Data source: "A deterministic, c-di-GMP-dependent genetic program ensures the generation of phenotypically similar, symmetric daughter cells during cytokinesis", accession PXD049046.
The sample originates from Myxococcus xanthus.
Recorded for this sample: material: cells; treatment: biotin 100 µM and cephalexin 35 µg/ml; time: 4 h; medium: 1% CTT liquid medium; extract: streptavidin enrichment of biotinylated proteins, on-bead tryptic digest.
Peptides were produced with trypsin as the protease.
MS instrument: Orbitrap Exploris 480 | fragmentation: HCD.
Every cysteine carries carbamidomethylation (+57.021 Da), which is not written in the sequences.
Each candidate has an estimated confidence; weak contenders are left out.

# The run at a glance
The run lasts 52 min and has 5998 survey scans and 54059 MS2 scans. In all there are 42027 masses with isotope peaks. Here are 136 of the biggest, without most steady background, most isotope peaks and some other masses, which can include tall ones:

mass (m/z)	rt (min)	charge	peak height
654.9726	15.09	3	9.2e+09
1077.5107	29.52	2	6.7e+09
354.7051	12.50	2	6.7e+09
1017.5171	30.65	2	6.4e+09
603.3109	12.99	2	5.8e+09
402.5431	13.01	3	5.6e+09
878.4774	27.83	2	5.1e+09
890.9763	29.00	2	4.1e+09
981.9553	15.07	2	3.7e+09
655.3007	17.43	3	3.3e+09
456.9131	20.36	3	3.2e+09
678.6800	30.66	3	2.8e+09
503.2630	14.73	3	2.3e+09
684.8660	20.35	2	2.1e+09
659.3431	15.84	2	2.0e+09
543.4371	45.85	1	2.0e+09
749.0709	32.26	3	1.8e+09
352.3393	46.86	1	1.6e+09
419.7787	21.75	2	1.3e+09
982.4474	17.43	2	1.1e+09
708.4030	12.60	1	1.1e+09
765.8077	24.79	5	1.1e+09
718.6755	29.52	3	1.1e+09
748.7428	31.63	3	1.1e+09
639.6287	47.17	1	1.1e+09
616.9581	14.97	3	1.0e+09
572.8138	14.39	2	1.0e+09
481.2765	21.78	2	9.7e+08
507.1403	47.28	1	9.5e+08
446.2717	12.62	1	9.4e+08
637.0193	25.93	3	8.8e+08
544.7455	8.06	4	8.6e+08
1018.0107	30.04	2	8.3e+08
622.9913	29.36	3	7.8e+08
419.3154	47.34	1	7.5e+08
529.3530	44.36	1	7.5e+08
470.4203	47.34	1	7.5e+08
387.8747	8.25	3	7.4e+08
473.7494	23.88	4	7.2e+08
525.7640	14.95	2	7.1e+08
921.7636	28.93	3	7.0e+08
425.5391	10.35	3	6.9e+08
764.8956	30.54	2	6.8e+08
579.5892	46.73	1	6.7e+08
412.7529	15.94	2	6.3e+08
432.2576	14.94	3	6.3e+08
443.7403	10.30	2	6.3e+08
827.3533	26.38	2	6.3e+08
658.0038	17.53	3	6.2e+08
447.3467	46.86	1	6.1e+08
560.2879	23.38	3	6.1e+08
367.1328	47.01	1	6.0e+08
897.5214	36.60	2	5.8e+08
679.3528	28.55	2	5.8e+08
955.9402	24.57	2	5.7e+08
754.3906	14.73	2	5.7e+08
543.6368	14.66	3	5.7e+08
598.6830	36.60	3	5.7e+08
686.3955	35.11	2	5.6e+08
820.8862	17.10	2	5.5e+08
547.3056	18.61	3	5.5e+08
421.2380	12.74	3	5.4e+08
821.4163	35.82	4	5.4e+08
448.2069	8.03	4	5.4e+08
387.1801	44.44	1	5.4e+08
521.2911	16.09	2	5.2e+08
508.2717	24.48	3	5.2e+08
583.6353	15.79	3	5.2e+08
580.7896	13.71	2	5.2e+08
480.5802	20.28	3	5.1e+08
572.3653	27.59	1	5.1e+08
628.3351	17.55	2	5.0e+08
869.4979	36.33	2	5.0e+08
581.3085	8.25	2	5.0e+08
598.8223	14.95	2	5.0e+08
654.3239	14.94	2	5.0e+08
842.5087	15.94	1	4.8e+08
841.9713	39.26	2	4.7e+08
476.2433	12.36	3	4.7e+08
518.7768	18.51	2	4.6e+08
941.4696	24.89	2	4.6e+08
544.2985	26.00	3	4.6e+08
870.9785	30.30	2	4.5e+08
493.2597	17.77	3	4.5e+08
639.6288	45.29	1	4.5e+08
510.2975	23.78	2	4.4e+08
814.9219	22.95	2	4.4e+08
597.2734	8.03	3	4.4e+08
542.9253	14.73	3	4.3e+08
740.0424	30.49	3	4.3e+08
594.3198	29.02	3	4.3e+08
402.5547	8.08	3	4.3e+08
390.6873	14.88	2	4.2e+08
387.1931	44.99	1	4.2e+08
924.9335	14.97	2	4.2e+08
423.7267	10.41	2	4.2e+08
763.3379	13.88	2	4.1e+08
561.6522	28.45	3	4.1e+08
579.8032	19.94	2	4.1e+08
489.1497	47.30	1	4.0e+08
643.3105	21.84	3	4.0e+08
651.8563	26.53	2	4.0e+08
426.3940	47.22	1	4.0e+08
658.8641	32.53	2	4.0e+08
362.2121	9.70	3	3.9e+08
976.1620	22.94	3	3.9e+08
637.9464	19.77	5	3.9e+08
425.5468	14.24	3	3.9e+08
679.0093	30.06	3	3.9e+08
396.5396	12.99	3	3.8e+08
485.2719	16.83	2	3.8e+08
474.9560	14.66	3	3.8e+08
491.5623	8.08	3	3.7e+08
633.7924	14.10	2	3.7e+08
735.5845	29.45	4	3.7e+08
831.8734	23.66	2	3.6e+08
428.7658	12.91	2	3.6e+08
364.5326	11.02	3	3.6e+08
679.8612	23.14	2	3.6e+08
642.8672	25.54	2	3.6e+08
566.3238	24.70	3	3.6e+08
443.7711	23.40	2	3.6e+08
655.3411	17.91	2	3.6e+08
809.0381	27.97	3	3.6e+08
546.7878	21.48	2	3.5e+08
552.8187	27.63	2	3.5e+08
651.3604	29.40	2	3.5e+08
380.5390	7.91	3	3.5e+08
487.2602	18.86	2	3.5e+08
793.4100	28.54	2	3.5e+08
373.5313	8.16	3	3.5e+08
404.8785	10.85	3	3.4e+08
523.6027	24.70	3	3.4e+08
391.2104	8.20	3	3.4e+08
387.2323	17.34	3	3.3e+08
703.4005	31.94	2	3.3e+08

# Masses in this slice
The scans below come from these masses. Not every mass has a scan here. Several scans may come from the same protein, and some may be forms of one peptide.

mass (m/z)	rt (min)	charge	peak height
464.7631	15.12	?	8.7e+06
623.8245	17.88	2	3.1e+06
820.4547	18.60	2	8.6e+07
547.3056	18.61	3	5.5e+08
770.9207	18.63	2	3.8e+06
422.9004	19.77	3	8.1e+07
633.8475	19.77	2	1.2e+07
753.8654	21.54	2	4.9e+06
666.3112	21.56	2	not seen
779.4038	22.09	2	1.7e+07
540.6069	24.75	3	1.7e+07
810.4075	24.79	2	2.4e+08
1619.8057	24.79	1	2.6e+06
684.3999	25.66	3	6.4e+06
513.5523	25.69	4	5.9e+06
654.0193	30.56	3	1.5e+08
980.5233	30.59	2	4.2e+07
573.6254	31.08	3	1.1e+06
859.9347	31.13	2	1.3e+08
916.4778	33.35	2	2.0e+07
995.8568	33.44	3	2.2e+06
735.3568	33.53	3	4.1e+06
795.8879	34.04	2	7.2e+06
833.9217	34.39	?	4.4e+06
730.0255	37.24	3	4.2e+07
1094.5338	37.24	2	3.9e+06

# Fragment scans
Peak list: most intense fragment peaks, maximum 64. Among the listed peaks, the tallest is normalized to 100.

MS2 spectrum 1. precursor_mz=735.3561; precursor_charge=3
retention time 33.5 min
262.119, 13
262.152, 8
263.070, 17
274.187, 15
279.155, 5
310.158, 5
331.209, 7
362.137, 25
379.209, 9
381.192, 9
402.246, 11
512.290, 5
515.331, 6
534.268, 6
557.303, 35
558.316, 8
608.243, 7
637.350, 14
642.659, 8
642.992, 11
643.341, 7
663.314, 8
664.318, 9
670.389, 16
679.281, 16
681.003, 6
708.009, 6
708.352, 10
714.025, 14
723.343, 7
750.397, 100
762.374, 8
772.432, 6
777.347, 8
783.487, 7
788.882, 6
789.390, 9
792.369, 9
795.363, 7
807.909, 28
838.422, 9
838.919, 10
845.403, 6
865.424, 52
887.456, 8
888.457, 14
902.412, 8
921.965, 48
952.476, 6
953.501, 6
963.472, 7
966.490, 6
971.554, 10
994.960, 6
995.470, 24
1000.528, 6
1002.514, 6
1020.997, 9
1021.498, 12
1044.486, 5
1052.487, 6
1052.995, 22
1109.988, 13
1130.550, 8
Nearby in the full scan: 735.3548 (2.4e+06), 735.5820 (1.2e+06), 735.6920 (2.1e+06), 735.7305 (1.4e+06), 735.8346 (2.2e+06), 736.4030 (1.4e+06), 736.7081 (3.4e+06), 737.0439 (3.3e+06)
Assignment: VDM[Oxidation]LDDPELRELVEMEVR
Confidence in the match: 0.99
From: Elongation factor Tu 2 (tuf2, Q1D776) (or a close relative)
Peak labels: y2 = 274.187, y4 = 534.268, y5 = 663.314, y6 = 762.374, y10²⁺ = 637.350, y12²⁺ = 750.397, y13²⁺ = 807.909, y14²⁺ = 865.424, y15²⁺ = 921.965, y17²⁺ = 1052.995, b3 = 362.137, y17-CH4SO²⁺ = 1020.997, y17-NH3²⁺ = 1044.486, prec-CH4SO³⁺ = 714.025, DM[Oxidation] internal = 263.070, y17-CH4SO²⁺ M+1 = 1021.498
Likely also present: VKPIYETLQGWDEQIAGVR/3 at m/z 734.72, with y3 = 331.209, y4 = 402.246, y5 = 515.331, y7 = 772.432, y8 = 887.456, y10 = 1130.550

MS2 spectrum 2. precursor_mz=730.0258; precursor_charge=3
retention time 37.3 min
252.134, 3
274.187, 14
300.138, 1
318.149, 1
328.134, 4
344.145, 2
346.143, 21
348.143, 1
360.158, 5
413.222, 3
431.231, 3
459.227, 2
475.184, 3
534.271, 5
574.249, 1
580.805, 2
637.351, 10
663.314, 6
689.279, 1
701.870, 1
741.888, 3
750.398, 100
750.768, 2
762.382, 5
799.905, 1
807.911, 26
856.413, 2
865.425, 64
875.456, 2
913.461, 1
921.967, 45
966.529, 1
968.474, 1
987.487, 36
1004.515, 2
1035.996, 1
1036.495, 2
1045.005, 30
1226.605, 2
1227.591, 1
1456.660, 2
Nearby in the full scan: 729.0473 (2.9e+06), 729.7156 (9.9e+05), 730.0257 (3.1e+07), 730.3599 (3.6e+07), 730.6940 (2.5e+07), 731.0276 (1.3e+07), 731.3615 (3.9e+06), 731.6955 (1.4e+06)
Relative to scan 1, the neutral mass is about 15.99 Da lighter. Recurring here: that scan's y4, y5, y6, y10²⁺, y12²⁺, y13²⁺, y14²⁺ and y15²⁺. Moved by the same mass, divided by the ion's charge: that scan's b3 to 346.143, y17²⁺ to 1045.005.
Assignment: VDMLDDPELRELVEMEVR
Confidence in the match: 0.99
From: Elongation factor Tu 2 (tuf2, Q1D776) (or a close relative)
Peak labels: y2 = 274.187, y4 = 534.271, y5 = 663.314, y6 = 762.382, y8 = 1004.515, y9²⁺ = 580.805, y10²⁺ = 637.351, y11²⁺ = 701.870, y12²⁺ = 750.398, y13²⁺ = 807.911, y14²⁺ = 865.425, y15²⁺ = 921.967, y16²⁺ = 987.487, y17²⁺ = 1045.005, b3 = 346.143, b4 = 459.227, b5 = 574.249, b6 = 689.279, y12-NH3²⁺ = 741.888, y14-H2O²⁺ = 856.413, y15-NH3²⁺ = 913.461, y17-H2O²⁺ = 1035.996, y17-NH3²⁺ = 1036.495, b3-H2O = 328.134, a3 = 318.149, a4 = 431.231, LDD internal = 344.145, DML internal = 360.158, DMLD internal = 475.184

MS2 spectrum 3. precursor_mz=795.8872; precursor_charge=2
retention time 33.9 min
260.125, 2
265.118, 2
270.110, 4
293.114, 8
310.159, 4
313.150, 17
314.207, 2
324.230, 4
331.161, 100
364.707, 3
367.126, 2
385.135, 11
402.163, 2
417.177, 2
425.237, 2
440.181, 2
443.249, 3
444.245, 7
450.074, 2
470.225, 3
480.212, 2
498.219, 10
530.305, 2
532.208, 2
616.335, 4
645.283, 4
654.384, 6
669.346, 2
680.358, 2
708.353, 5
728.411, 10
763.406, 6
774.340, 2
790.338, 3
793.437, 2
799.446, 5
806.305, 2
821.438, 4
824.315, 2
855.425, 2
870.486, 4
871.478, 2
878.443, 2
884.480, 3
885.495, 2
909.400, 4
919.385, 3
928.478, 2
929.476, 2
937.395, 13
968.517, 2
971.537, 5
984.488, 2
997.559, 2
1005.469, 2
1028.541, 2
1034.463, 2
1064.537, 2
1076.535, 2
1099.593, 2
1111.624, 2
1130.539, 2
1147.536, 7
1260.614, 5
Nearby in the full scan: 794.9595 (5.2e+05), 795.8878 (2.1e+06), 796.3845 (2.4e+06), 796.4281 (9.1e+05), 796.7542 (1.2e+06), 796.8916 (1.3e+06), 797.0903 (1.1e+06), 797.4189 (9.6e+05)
Assignment: YEFPGDDIPIIPGSA
Confidence in the match: 0.99
From: Elongation factor Tu 2 (tuf2, Q1D776) (or a close relative)
Peak labels: y4 = 331.161, y5 = 444.245, y7 = 654.384, b2 = 293.114, b3 = 440.181, b7 = 824.315, b8 = 937.395, b10 = 1147.536, b11 = 1260.614, y4-H2O = 313.150, b7-H2O = 806.305, b8-H2O = 919.385, a2 = 265.118, a8 = 909.400, PGD internal = 270.110, IPI internal = 324.230, PGDD internal = 385.135, FPGD internal = 417.177, PGDDI internal = 498.219

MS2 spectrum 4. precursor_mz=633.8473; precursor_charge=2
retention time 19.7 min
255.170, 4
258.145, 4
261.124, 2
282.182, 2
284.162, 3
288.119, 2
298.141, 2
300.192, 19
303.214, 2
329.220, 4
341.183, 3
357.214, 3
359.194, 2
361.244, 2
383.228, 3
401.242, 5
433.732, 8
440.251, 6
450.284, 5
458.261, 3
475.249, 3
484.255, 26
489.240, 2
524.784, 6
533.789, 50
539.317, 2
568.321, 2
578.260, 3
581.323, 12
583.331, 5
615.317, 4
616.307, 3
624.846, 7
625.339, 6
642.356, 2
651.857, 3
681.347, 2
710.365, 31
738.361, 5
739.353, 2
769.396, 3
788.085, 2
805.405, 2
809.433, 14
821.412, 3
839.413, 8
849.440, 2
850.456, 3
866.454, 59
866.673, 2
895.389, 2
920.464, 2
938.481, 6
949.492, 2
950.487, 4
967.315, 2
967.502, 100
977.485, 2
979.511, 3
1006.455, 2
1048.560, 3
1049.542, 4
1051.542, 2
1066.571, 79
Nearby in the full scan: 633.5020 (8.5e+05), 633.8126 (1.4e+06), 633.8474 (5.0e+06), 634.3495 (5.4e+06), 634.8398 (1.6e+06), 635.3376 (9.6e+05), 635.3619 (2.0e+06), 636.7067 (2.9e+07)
Assignment: TVVTGVEMFRK
Confidence in the match: 0.99
From: Elongation factor Tu 2 (tuf2, Q1D776) (or a close relative)
Peak labels: y2 = 303.214, y3 = 450.284, y4 = 581.323, y5 = 710.365, y6 = 809.433, y7 = 866.454, y7²⁺ = 433.732, y8 = 967.502, y8²⁺ = 484.255, y9 = 1066.571, y9²⁺ = 533.789, b3 = 300.192, b4 = 401.242, b5 = 458.261, y8-H2O = 949.492, y8-H2O²⁺ = 475.249, y9-H2O = 1048.560, y9-NH3 = 1049.542, y9-H2O²⁺ = 524.784, b3-H2O = 282.182, b4-H2O = 383.228, b5-H2O = 440.251, b6-H2O = 539.317, prec-H2O²⁺ = 624.846, prec-NH3²⁺ = 625.339, VTG internal = 258.145, VVTG internal = 357.214

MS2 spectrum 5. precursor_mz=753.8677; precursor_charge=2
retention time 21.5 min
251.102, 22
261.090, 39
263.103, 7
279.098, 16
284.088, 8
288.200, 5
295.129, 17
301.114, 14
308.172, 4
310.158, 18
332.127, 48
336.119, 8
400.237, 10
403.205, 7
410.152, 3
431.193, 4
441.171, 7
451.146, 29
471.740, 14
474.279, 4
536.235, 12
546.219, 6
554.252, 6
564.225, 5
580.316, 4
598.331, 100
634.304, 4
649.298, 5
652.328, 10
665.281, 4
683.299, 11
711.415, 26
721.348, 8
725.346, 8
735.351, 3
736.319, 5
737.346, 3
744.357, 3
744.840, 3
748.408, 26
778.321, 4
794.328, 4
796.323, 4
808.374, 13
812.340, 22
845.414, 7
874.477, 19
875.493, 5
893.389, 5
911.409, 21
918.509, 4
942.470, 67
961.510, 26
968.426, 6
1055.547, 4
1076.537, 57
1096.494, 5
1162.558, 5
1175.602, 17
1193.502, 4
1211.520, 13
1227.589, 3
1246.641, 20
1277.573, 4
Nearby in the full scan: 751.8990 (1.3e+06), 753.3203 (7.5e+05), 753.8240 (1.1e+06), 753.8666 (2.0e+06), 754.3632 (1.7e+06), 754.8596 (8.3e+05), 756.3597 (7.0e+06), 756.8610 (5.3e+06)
Assignment: MEAVDSYIPTPQR
Confidence in the match: 0.99
From: Elongation factor Tu 2 (tuf2, Q1D776) (or a close relative)
Peak labels: y5 = 598.331, y6 = 711.415, y7 = 874.477, y8 = 961.510, y9 = 1076.537, y10 = 1175.602, y11 = 1246.641, b2 = 261.090, b3 = 332.127, b4 = 431.193, b5 = 546.219, b7 = 796.323, y5-H2O = 580.316, SY internal = 251.102

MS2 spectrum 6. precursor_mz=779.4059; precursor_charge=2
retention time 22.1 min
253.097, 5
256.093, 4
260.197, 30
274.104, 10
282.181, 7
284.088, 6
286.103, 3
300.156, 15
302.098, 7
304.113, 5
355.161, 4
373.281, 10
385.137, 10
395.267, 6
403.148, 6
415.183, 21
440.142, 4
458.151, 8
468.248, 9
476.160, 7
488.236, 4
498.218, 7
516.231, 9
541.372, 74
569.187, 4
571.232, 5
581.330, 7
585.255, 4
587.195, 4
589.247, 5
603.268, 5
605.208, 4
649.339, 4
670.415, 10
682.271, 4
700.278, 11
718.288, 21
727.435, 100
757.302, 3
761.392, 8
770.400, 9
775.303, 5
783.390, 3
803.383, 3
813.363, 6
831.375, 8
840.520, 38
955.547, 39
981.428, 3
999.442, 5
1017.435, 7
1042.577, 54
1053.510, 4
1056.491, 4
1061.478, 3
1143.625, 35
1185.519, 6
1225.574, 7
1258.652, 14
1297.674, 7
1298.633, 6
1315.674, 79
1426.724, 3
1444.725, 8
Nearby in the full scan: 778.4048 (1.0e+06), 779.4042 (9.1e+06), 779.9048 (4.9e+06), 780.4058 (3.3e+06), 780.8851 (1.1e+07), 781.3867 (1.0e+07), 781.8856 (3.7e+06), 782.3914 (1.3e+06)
Assignment: LEGDTSDIGEPAILK
Confidence in the match: 0.99
From: Elongation factor Tu 2 (tuf2, Q1D776) (or a close relative)
Peak labels: y2 = 260.197, y3 = 373.281, y5 = 541.372, y6 = 670.415, y7 = 727.435, y8 = 840.520, y9 = 955.547, y10 = 1042.577, y11 = 1143.625, y12 = 1258.652, y13 = 1315.674, y14 = 1444.725, b3 = 300.156, b4 = 415.183, b5 = 516.231, b6 = 603.268, b7 = 718.288, b8 = 831.375, b10 = 1017.435, b12 = 1185.519, y13-H2O = 1297.674, y13-H2O²⁺ = 649.339, b5-H2O = 498.218, b6-H2O = 585.255, b7-H2O = 700.278, b8-H2O = 813.363, a5 = 488.236, a8 = 803.383, prec-H2O²⁺ = 770.400, GDT-H2O internal = 256.093, GDT internal = 274.104, PAI internal = 282.181, EGD-H2O internal = 284.088, DTS-H2O internal = 286.103, EGD internal = 302.098, DTS internal = 304.113, GEPA internal = 355.161, PAIL internal = 395.267, EGDT internal = 403.148

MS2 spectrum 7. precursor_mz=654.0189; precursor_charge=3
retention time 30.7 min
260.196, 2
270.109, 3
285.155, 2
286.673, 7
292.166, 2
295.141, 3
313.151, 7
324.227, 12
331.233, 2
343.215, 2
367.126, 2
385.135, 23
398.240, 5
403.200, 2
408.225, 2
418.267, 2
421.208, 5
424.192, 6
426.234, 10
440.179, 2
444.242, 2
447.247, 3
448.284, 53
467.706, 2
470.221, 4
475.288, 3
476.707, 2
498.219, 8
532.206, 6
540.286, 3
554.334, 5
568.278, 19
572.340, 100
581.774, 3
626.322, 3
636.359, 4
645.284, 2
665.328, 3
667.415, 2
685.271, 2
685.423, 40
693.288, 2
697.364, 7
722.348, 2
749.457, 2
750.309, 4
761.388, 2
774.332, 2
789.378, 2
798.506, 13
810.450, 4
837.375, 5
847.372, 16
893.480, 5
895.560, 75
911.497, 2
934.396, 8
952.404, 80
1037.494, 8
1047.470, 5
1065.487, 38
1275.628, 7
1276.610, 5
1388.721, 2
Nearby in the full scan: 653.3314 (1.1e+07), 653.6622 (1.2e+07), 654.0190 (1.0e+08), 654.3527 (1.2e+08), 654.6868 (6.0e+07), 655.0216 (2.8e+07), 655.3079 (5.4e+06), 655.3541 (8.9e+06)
Assignment: KYEFPGDDIPIIPGSALK
Confidence in the match: 0.99
From: Elongation factor Tu 2 (tuf2, Q1D776) (or a close relative)
Peak labels: y2 = 260.196, y3 = 331.233, y4 = 418.267, y5 = 475.288, y6 = 572.340, y6²⁺ = 286.673, y7 = 685.423, y7²⁺ = 343.215, y8 = 798.506, y9 = 895.560, y9²⁺ = 448.284, b2 = 292.166, b3 = 421.208, b4 = 568.278, b5 = 665.328, b6 = 722.348, b7 = 837.375, b8 = 952.404, b8²⁺ = 476.707, b9 = 1065.487, b10²⁺ = 581.774, b11 = 1275.628, b12 = 1388.721, y6-H2O = 554.334, y7-H2O = 667.415, b3-H2O = 403.200, b8-H2O = 934.396, b8-H2O²⁺ = 467.706, b9-H2O = 1047.470, a9 = 1037.494, PGD internal = 270.109, PGSA internal = 313.151, IPI internal = 324.227, PGDD internal = 385.135, PGSAL internal = 426.234, YEF internal = 440.179, PGDDI internal = 498.219

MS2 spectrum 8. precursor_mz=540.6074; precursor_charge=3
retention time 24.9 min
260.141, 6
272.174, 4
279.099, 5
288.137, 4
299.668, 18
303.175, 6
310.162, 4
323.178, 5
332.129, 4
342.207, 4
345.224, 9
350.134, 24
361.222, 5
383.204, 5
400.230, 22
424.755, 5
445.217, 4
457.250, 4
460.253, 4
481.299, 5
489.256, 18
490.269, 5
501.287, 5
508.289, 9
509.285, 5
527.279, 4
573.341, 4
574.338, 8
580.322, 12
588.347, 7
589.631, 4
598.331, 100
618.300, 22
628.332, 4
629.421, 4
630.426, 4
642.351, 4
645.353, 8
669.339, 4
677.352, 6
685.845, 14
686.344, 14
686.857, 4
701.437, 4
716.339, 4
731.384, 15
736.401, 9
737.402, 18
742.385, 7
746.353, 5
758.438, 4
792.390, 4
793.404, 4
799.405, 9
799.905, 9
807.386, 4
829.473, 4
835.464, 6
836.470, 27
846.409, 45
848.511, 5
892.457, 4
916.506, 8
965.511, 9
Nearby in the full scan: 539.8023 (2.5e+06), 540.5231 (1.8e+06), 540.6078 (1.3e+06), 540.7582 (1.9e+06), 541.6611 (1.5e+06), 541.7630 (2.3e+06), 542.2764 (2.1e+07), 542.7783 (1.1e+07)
Assignment: LMEAVDSYIPTPQR
Confidence in the match: 0.90
From: Elongation factor Tu 2 (tuf2, Q1D776) (or a close relative)
Peak labels: y2 = 303.175, y3 = 400.230, y4 = 501.287, y5 = 598.331, y5²⁺ = 299.668, b4 = 445.217, b7 = 746.353, y3-NH3 = 383.204, y5-H2O = 580.322, MEA internal = 332.129

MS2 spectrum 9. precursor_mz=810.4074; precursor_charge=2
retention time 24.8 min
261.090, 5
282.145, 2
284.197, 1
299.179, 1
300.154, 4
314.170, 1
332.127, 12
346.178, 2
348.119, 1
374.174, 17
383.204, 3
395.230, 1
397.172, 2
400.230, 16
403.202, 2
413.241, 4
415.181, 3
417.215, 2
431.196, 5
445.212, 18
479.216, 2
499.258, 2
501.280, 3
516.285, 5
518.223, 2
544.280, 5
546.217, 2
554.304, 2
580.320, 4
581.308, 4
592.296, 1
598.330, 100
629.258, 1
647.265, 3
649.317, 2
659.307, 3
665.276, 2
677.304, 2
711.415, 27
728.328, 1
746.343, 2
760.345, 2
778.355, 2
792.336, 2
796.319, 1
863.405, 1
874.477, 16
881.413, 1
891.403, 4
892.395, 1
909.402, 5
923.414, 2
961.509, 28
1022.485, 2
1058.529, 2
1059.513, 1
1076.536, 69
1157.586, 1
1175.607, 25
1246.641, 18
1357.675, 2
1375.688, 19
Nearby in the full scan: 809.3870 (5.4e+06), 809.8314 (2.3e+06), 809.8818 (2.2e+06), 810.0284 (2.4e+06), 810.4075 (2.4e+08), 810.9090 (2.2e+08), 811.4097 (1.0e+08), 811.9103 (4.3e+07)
The same neutral mass as scan 8, in a different charge state and at about the same time. The peaks in common include scan 8's b4, b7, y3, y4 and y5.
Assignment: LMEAVDSYIPTPQR
Confidence in the match: 0.99
From: Elongation factor Tu 2 (tuf2, Q1D776) (or a close relative)
Peak labels: y3 = 400.230, y4 = 501.280, y5 = 598.330, y6 = 711.415, y7 = 874.477, y8 = 961.509, y9 = 1076.536, y10 = 1175.607, y11 = 1246.641, y12 = 1375.688, b3 = 374.174, b4 = 445.212, b5 = 544.280, b6 = 659.307, b7 = 746.343, b8 = 909.402, b9 = 1022.485, y3-NH3 = 383.204, y5-H2O = 580.320, y5-NH3 = 581.308, y9-H2O = 1058.529, y9-NH3 = 1059.513, y10-H2O = 1157.586, y12-H2O = 1357.675, b7-H2O = 728.328, a3 = 346.178, a4 = 417.215, a5 = 516.285, a8 = 881.413, ME internal = 261.090, EAV-H2O internal = 282.145, EAV internal = 300.154, MEA internal = 332.127, EAVD internal = 415.181, MEAV internal = 431.196, DSYI internal = 479.216

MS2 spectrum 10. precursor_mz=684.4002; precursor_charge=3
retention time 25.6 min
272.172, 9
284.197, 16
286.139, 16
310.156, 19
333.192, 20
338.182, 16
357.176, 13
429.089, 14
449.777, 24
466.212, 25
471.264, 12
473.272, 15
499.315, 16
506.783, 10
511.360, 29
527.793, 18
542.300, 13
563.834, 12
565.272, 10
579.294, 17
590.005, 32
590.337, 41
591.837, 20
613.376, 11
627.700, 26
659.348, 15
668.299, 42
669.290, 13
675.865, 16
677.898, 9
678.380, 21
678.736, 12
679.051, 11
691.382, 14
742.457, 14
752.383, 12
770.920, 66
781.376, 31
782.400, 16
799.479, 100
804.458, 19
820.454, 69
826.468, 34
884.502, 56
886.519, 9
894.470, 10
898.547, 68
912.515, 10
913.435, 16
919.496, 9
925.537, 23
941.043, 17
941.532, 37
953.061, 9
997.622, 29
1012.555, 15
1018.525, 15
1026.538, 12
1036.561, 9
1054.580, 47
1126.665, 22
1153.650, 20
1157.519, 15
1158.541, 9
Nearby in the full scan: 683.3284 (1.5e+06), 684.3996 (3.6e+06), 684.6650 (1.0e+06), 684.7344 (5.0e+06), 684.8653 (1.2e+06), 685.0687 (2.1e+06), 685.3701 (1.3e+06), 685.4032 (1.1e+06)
Assignment: GIIKVGEEVEVVGLRPTQK
Confidence in the match: 0.99
From: Elongation factor Tu 2 (tuf2, Q1D776) (or a close relative)
Peak labels: y4 = 473.272, y6 = 742.457, y7 = 799.479, y8 = 898.547, y8²⁺ = 449.777, y9 = 997.622, y9²⁺ = 499.315, y10 = 1126.665, y10²⁺ = 563.834, y14²⁺ = 770.920, y15²⁺ = 820.454, y16²⁺ = 884.502, y16³⁺ = 590.005, y17²⁺ = 941.043, y17³⁺ = 627.700, b3 = 284.197, b5 = 511.360, b8 = 826.468, b9 = 925.537, b10 = 1054.580, b10²⁺ = 527.793, b11 = 1153.650, b10-H2O = 1036.561, y16³⁺ M+1 = 590.337
Likely also present: ADVAAHITGTVWK/2 at m/z 684.87, with b3 = 286.139, y2 = 333.192, b4 = 357.176, b6 = 565.272, y6 = 691.382, y7 = 804.458, y9 = 1012.555

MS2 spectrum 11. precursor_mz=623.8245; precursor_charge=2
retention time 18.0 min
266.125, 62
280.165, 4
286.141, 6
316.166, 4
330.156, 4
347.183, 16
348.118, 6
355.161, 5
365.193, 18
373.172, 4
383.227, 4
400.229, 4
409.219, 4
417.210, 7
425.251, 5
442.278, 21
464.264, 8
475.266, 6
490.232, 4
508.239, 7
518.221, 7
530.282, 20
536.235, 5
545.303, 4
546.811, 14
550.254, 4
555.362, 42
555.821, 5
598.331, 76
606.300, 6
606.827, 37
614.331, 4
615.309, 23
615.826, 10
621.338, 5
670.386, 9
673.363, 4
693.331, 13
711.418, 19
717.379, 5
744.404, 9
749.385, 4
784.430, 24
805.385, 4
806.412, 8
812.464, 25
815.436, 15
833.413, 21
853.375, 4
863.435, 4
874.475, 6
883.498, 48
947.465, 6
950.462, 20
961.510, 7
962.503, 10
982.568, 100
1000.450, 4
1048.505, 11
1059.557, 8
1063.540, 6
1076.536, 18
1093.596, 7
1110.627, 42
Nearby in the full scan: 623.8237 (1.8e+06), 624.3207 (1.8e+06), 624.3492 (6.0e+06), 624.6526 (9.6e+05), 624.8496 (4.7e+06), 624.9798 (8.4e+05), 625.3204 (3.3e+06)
Relative to scan 5, the neutral mass is about 260.09 Da lighter. The peaks in common include that scan's y5, y6, y7, y8 and y9. Shifted by that mass: scan 5's b5 to 286.141 (b3 here), b7 to 536.235 (b5 here).
Assignment: AVDSYIPTPQR
Confidence in the match: 0.99
From: Elongation factor Tu 2 (tuf2, Q1D776) (or a close relative)
Peak labels: y3 = 400.229, y5 = 598.331, y6 = 711.418, y7 = 874.475, y8 = 961.510, y9 = 1076.536, b3 = 286.141, b4 = 373.172, b5 = 536.235, b4-H2O = 355.161, b5-H2O = 518.221, a5 = 508.239, prec-NH3²⁺ = 615.309

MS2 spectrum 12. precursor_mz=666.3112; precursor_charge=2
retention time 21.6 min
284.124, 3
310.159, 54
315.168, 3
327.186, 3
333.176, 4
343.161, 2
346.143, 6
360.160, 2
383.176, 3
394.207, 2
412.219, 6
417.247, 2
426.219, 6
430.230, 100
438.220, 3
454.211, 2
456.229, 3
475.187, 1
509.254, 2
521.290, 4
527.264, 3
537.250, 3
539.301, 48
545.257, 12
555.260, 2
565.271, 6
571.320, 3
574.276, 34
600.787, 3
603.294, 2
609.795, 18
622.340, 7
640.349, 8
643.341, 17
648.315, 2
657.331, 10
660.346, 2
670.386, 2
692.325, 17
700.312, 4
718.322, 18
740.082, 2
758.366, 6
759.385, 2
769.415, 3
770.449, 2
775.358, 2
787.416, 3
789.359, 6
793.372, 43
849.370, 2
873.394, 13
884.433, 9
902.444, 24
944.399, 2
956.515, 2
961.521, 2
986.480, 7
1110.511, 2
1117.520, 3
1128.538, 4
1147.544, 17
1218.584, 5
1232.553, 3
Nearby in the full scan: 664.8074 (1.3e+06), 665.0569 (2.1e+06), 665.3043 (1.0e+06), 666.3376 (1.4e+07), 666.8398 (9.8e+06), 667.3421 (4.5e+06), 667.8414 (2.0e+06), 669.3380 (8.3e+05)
Assignment: VDMLDDPELRE
Confidence in the match: 0.90
From: Elongation factor Tu 2 (tuf2, Q1D776) (or a close relative)
Peak labels: y3 = 417.247, y5 = 643.341, y6 = 758.366, y7 = 873.394, y8 = 986.480, y9 = 1117.520, y10 = 1232.553, b3 = 346.143

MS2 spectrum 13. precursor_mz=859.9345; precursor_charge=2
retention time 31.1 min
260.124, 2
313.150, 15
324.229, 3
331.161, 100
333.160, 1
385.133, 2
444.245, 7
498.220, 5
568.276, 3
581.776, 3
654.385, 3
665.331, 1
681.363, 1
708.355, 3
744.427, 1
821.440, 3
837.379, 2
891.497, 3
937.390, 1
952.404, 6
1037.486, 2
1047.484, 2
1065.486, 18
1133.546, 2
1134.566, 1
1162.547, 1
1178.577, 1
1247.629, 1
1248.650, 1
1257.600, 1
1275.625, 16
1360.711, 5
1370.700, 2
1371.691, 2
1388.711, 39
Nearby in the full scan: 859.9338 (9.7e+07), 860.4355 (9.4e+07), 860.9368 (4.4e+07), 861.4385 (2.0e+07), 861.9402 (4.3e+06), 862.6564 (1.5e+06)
Relative to scan 3, this peptide measures about 128.09 Da heavier. Recurring here: that scan's y4, y5 and y7. Moved by the same mass: that scan's b3 to 568.276 (b4 here), b7 to 952.404 (b8 here), b8 to 1065.486 (b9 here), b10 to 1275.625 (b11 here), b11 to 1388.711 (b12 here).
Assignment: KYEFPGDDIPIIPGSA
Confidence in the match: 0.99
From: Elongation factor Tu 2 (tuf2, Q1D776) (or a close relative)
Peak labels: y4 = 331.161, y5 = 444.245, y7 = 654.385, b4 = 568.276, b5 = 665.331, b7 = 837.379, b8 = 952.404, b9 = 1065.486, b10 = 1162.547, b10²⁺ = 581.776, b11 = 1275.625, b12 = 1388.711, y4-H2O = 313.150, b9-H2O = 1047.484, b12-H2O = 1370.700, b12-NH3 = 1371.691, a11 = 1247.629, a12 = 1360.711, IPI internal = 324.229, PGDD internal = 385.133, PGDDI internal = 498.220

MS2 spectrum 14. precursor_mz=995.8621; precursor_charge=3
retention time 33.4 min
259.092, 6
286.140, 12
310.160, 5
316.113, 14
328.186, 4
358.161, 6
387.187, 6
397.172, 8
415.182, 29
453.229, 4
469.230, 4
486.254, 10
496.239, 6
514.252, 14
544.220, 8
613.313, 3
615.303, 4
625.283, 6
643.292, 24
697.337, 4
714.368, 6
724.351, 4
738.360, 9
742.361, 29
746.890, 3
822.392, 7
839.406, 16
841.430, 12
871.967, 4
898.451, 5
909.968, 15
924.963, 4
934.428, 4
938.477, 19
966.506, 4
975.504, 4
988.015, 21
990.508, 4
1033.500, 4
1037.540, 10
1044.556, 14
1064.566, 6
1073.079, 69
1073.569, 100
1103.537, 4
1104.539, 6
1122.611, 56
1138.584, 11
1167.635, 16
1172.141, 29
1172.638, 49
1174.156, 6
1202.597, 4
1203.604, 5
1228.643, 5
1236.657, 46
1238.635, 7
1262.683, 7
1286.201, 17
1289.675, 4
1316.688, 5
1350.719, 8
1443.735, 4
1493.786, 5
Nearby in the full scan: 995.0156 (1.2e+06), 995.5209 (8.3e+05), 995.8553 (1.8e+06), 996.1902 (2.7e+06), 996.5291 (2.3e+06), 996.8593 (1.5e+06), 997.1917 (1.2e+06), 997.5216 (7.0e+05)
Assignment: VGEEVEVVGLRPTQK[Biotin]TVVTGVEMFR
Confidence in the match: 0.85
From: Elongation factor Tu 2 (tuf2, Q1D776) (or a close relative)
Peak labels: y3 = 453.229, y6 = 738.360, y7 = 839.406, y8 = 938.477, y9 = 1037.540, y10 = 1138.584, y11²⁺ = 746.890, y14²⁺ = 909.968, y15²⁺ = 988.015, y16²⁺ = 1044.556, y17²⁺ = 1073.079, y18²⁺ = 1122.611, y19²⁺ = 1172.141, y20²⁺ = 1236.657, y21²⁺ = 1286.201, y22²⁺ = 1350.719, y24²⁺ = 1443.735, b3 = 286.140, b4 = 415.182, b5 = 514.252, b6 = 643.292, b7 = 742.361, b8 = 841.430, b9 = 898.451, b11 = 1167.635, b14 = 1493.786, y17-NH3²⁺ = 1064.566, b4-H2O = 397.172, b5-H2O = 496.239, b6-H2O = 625.283, b7-H2O = 724.351, b16-NH3²⁺ = 966.506, a4 = 387.187, a5 = 486.254, a7 = 714.368, EE internal = 259.092, GEE internal = 316.113, VEV internal = 328.186, EEV internal = 358.161, y19²⁺ M+1 = 1172.638

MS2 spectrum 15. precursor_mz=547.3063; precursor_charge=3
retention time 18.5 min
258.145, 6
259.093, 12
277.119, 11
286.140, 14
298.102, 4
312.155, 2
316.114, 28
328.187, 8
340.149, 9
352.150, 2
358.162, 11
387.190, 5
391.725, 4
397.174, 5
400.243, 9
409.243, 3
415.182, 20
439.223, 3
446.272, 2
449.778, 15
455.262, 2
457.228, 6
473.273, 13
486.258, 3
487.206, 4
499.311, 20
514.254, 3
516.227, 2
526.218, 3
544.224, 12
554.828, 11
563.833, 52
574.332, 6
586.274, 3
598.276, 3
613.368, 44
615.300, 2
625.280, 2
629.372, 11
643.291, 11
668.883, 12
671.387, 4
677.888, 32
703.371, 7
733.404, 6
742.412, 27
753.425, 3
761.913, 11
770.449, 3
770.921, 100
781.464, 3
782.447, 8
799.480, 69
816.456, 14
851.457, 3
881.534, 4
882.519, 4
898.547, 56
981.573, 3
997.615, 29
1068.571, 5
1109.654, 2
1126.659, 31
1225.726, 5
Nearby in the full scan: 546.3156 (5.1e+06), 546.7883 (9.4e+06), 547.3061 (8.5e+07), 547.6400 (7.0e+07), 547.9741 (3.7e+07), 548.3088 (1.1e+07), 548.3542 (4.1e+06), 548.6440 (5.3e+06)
Against scan 10, this peptide measures about 411.28 Da lighter. Recurring here: scan 10's y7, y8, y8²⁺, y9, y9²⁺, y10, y10²⁺ and y14²⁺. Moved by the same mass: that scan's b8 to 415.182 (b4 here), b9 to 514.254 (b5 here), b10 to 643.291 (b6 here).
Assignment: VGEEVEVVGLRPTQK
Confidence in the match: 0.99
From: Elongation factor Tu 2 (tuf2, Q1D776) (or a close relative)
Peak labels: y4 = 473.273, y5 = 629.372, y7 = 799.480, y7²⁺ = 400.243, y8 = 898.547, y8²⁺ = 449.778, y9 = 997.615, y9²⁺ = 499.311, y10 = 1126.659, y10²⁺ = 563.833, y11 = 1225.726, y11²⁺ = 613.368, y12²⁺ = 677.888, y13²⁺ = 742.412, y14²⁺ = 770.921, b3 = 286.140, b4 = 415.182, b5 = 514.254, b6 = 643.291, y4-H2O = 455.262, y7-H2O = 781.464, y7-NH3 = 782.447, y10-H2O²⁺ = 554.828, y12-H2O²⁺ = 668.883, y13-H2O²⁺ = 733.404, y14-H2O²⁺ = 761.913, b4-H2O = 397.174, b6-H2O = 625.280, a3 = 258.145, a4 = 387.190, a5 = 486.258, a6 = 615.300, EE internal = 259.093, GEE-H2O internal = 298.102, GEE internal = 316.114, VEV internal = 328.187, EEV-H2O internal = 340.149, EEV internal = 358.162, EVEV internal = 457.228, EEVE internal = 487.206
Likely also present: FELEQATVR/2 at m/z 546.79, with b2 = 277.119, y4 = 446.272, y5 = 574.332, y6 = 703.371, y7 = 816.456

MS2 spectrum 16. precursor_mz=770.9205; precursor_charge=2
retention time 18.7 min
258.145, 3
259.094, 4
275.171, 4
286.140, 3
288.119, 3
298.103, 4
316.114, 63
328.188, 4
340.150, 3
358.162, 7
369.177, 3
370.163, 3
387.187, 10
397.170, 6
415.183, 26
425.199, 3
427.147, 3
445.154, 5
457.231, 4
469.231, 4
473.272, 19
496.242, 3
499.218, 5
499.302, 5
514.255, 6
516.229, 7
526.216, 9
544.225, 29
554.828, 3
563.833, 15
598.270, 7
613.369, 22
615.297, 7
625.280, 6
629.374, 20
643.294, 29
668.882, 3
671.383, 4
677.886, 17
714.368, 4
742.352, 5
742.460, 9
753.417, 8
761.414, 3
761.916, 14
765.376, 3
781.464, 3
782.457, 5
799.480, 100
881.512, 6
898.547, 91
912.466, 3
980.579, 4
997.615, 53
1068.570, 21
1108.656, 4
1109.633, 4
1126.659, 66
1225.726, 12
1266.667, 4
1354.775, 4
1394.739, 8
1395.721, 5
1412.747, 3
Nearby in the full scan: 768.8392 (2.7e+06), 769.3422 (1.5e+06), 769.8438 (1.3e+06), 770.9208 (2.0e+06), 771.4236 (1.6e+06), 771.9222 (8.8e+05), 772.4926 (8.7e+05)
Against scan 15, this peptide measures about 99.07 Da lighter. The two peak together, so the shorter may have broken off the longer in the ion source. The peaks in common include scan 15's y7, y8, y9, y10, y10²⁺, y11, y11²⁺ and y12²⁺. Shifted by that mass: scan 15's b4 to 316.114 (b3 here), b5 to 415.183 (b4 here), b6 to 544.225 (b5 here).
Assignment: GEEVEVVGLRPTQK
Confidence in the match: 0.99
From: Elongation factor Tu 2 (tuf2, Q1D776) (or a close relative)
Peak labels: y2 = 275.171, y4 = 473.272, y5 = 629.374, y6 = 742.460, y7 = 799.480, y8 = 898.547, y9 = 997.615, y10 = 1126.659, y10²⁺ = 563.833, y11 = 1225.726, y11²⁺ = 613.369, y12 = 1354.775, y12²⁺ = 677.886, b3 = 316.114, b4 = 415.183, b5 = 544.225, b6 = 643.294, b9 = 912.466, b10 = 1068.570, b12 = 1266.667, b13 = 1394.739, y2-NH3 = 258.145, y7-H2O = 781.464, y7-NH3 = 782.457, y8-NH3 = 881.512, y9-NH3 = 980.579, y10-H2O = 1108.656, y10-NH3 = 1109.633, y10-H2O²⁺ = 554.828, y12-H2O²⁺ = 668.882, b3-H2O = 298.103, b4-H2O = 397.170, b5-H2O = 526.216, b6-H2O = 625.280, a3 = 288.119, a4 = 387.187, a5 = 516.229, a6 = 615.297, prec-H2O²⁺ = 761.916, EE internal = 259.094, VEV internal = 328.188, EEV-H2O internal = 340.150, EEV internal = 358.162, EVEV internal = 457.231

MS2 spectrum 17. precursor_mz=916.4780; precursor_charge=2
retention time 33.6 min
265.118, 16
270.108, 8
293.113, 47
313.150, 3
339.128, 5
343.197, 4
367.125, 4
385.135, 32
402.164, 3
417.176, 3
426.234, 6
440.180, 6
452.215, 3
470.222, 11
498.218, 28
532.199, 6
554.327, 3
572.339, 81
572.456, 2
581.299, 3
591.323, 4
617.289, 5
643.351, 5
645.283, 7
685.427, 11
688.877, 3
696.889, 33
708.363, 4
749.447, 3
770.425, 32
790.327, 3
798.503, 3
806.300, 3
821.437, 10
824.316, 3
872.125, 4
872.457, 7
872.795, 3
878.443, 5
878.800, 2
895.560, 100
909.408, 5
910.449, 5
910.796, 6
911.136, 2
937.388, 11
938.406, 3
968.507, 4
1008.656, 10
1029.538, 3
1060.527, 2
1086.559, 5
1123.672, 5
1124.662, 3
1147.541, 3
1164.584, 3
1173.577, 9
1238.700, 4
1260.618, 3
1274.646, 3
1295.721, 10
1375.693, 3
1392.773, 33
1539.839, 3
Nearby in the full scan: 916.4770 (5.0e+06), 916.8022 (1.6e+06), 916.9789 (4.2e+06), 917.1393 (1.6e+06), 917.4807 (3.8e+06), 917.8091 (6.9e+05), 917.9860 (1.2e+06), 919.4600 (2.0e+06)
Against scan 7, this peptide measures about 128.09 Da lighter. Shared peaks include scan 7's y6, y7, y8 and y9. Shifted by that mass: scan 7's b3 to 293.113 (b2 here), b4 to 440.180 (b3 here), b8 to 824.316 (b7 here), b9 to 937.388 (b8 here), b11 to 1147.541 (b10 here).
Assignment: YEFPGDDIPIIPGSALK
Confidence in the match: 0.99
From: Elongation factor Tu 2 (tuf2, Q1D776) (or a close relative)
Peak labels: y6 = 572.339, y7 = 685.427, y8 = 798.503, y9 = 895.560, y10 = 1008.656, y11 = 1123.672, y12 = 1238.700, y13 = 1295.721, y14 = 1392.773, y14²⁺ = 696.889, y15 = 1539.839, y15²⁺ = 770.425, b2 = 293.113, b3 = 440.180, b7 = 824.316, b8 = 937.388, b10 = 1147.541, b11 = 1260.618, y6-H2O = 554.327, b7-H2O = 806.300, a2 = 265.118, PGD internal = 270.108, PGSA internal = 313.150, PGDD internal = 385.135, FPGD internal = 417.176, PGSAL internal = 426.234, PGDDI internal = 498.218

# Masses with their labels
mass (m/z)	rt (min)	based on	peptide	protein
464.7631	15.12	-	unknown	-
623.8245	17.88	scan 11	AVDSYIPTPQR	tuf2 (or a close relative)
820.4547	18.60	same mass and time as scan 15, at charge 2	VGEEVEVVGLRPTQK	tuf2 (or a close relative)
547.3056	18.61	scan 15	VGEEVEVVGLRPTQK	tuf2 (or a close relative)
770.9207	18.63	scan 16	GEEVEVVGLRPTQK	tuf2 (or a close relative)
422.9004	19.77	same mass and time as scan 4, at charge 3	TVVTGVEMFRK	tuf2 (or a close relative)
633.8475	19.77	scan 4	TVVTGVEMFRK	tuf2 (or a close relative)
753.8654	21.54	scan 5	MEAVDSYIPTPQR	tuf2 (or a close relative)
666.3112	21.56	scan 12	VDMLDDPELRE	tuf2 (or a close relative)
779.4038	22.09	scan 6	LEGDTSDIGEPAILK	tuf2 (or a close relative)
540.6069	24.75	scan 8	LMEAVDSYIPTPQR	tuf2 (or a close relative)
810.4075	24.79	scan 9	LMEAVDSYIPTPQR	tuf2 (or a close relative)
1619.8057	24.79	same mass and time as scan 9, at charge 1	LMEAVDSYIPTPQR	tuf2 (or a close relative)
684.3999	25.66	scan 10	GIIKVGEEVEVVGLRPTQK	tuf2 (or a close relative)
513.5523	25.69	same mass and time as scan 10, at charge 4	GIIKVGEEVEVVGLRPTQK	tuf2 (or a close relative)
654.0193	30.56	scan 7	KYEFPGDDIPIIPGSALK	tuf2 (or a close relative)
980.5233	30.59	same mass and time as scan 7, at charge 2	KYEFPGDDIPIIPGSALK	tuf2 (or a close relative)
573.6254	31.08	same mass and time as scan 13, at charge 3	KYEFPGDDIPIIPGSA	tuf2 (or a close relative)
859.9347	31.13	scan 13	KYEFPGDDIPIIPGSA	tuf2 (or a close relative)
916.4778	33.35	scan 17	YEFPGDDIPIIPGSALK	tuf2 (or a close relative)
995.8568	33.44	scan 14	VGEEVEVVGLRPTQK[Biotin]TVVTGVEMFR	tuf2 (or a close relative)
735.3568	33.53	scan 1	VDM[Oxidation]LDDPELRELVEMEVR	tuf2 (or a close relative)
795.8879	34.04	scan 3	YEFPGDDIPIIPGSA	tuf2 (or a close relative)
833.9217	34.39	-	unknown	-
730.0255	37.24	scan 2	VDMLDDPELRELVEMEVR	tuf2 (or a close relative)
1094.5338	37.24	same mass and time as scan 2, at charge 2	VDMLDDPELRELVEMEVR	tuf2 (or a close relative)

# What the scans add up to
- Scans 1, 2, 3, 4, 5, 6, 7, 8, 9, 10, 11, 12, 13, 14, 15, 16 and 17: 15 peptides of Elongation factor Tu 2 (tuf2, Q1D776). These scans cover residues 138-155, 160-177, 179-207 and 237-266 of its 396 residues. Each could also come from a close relative.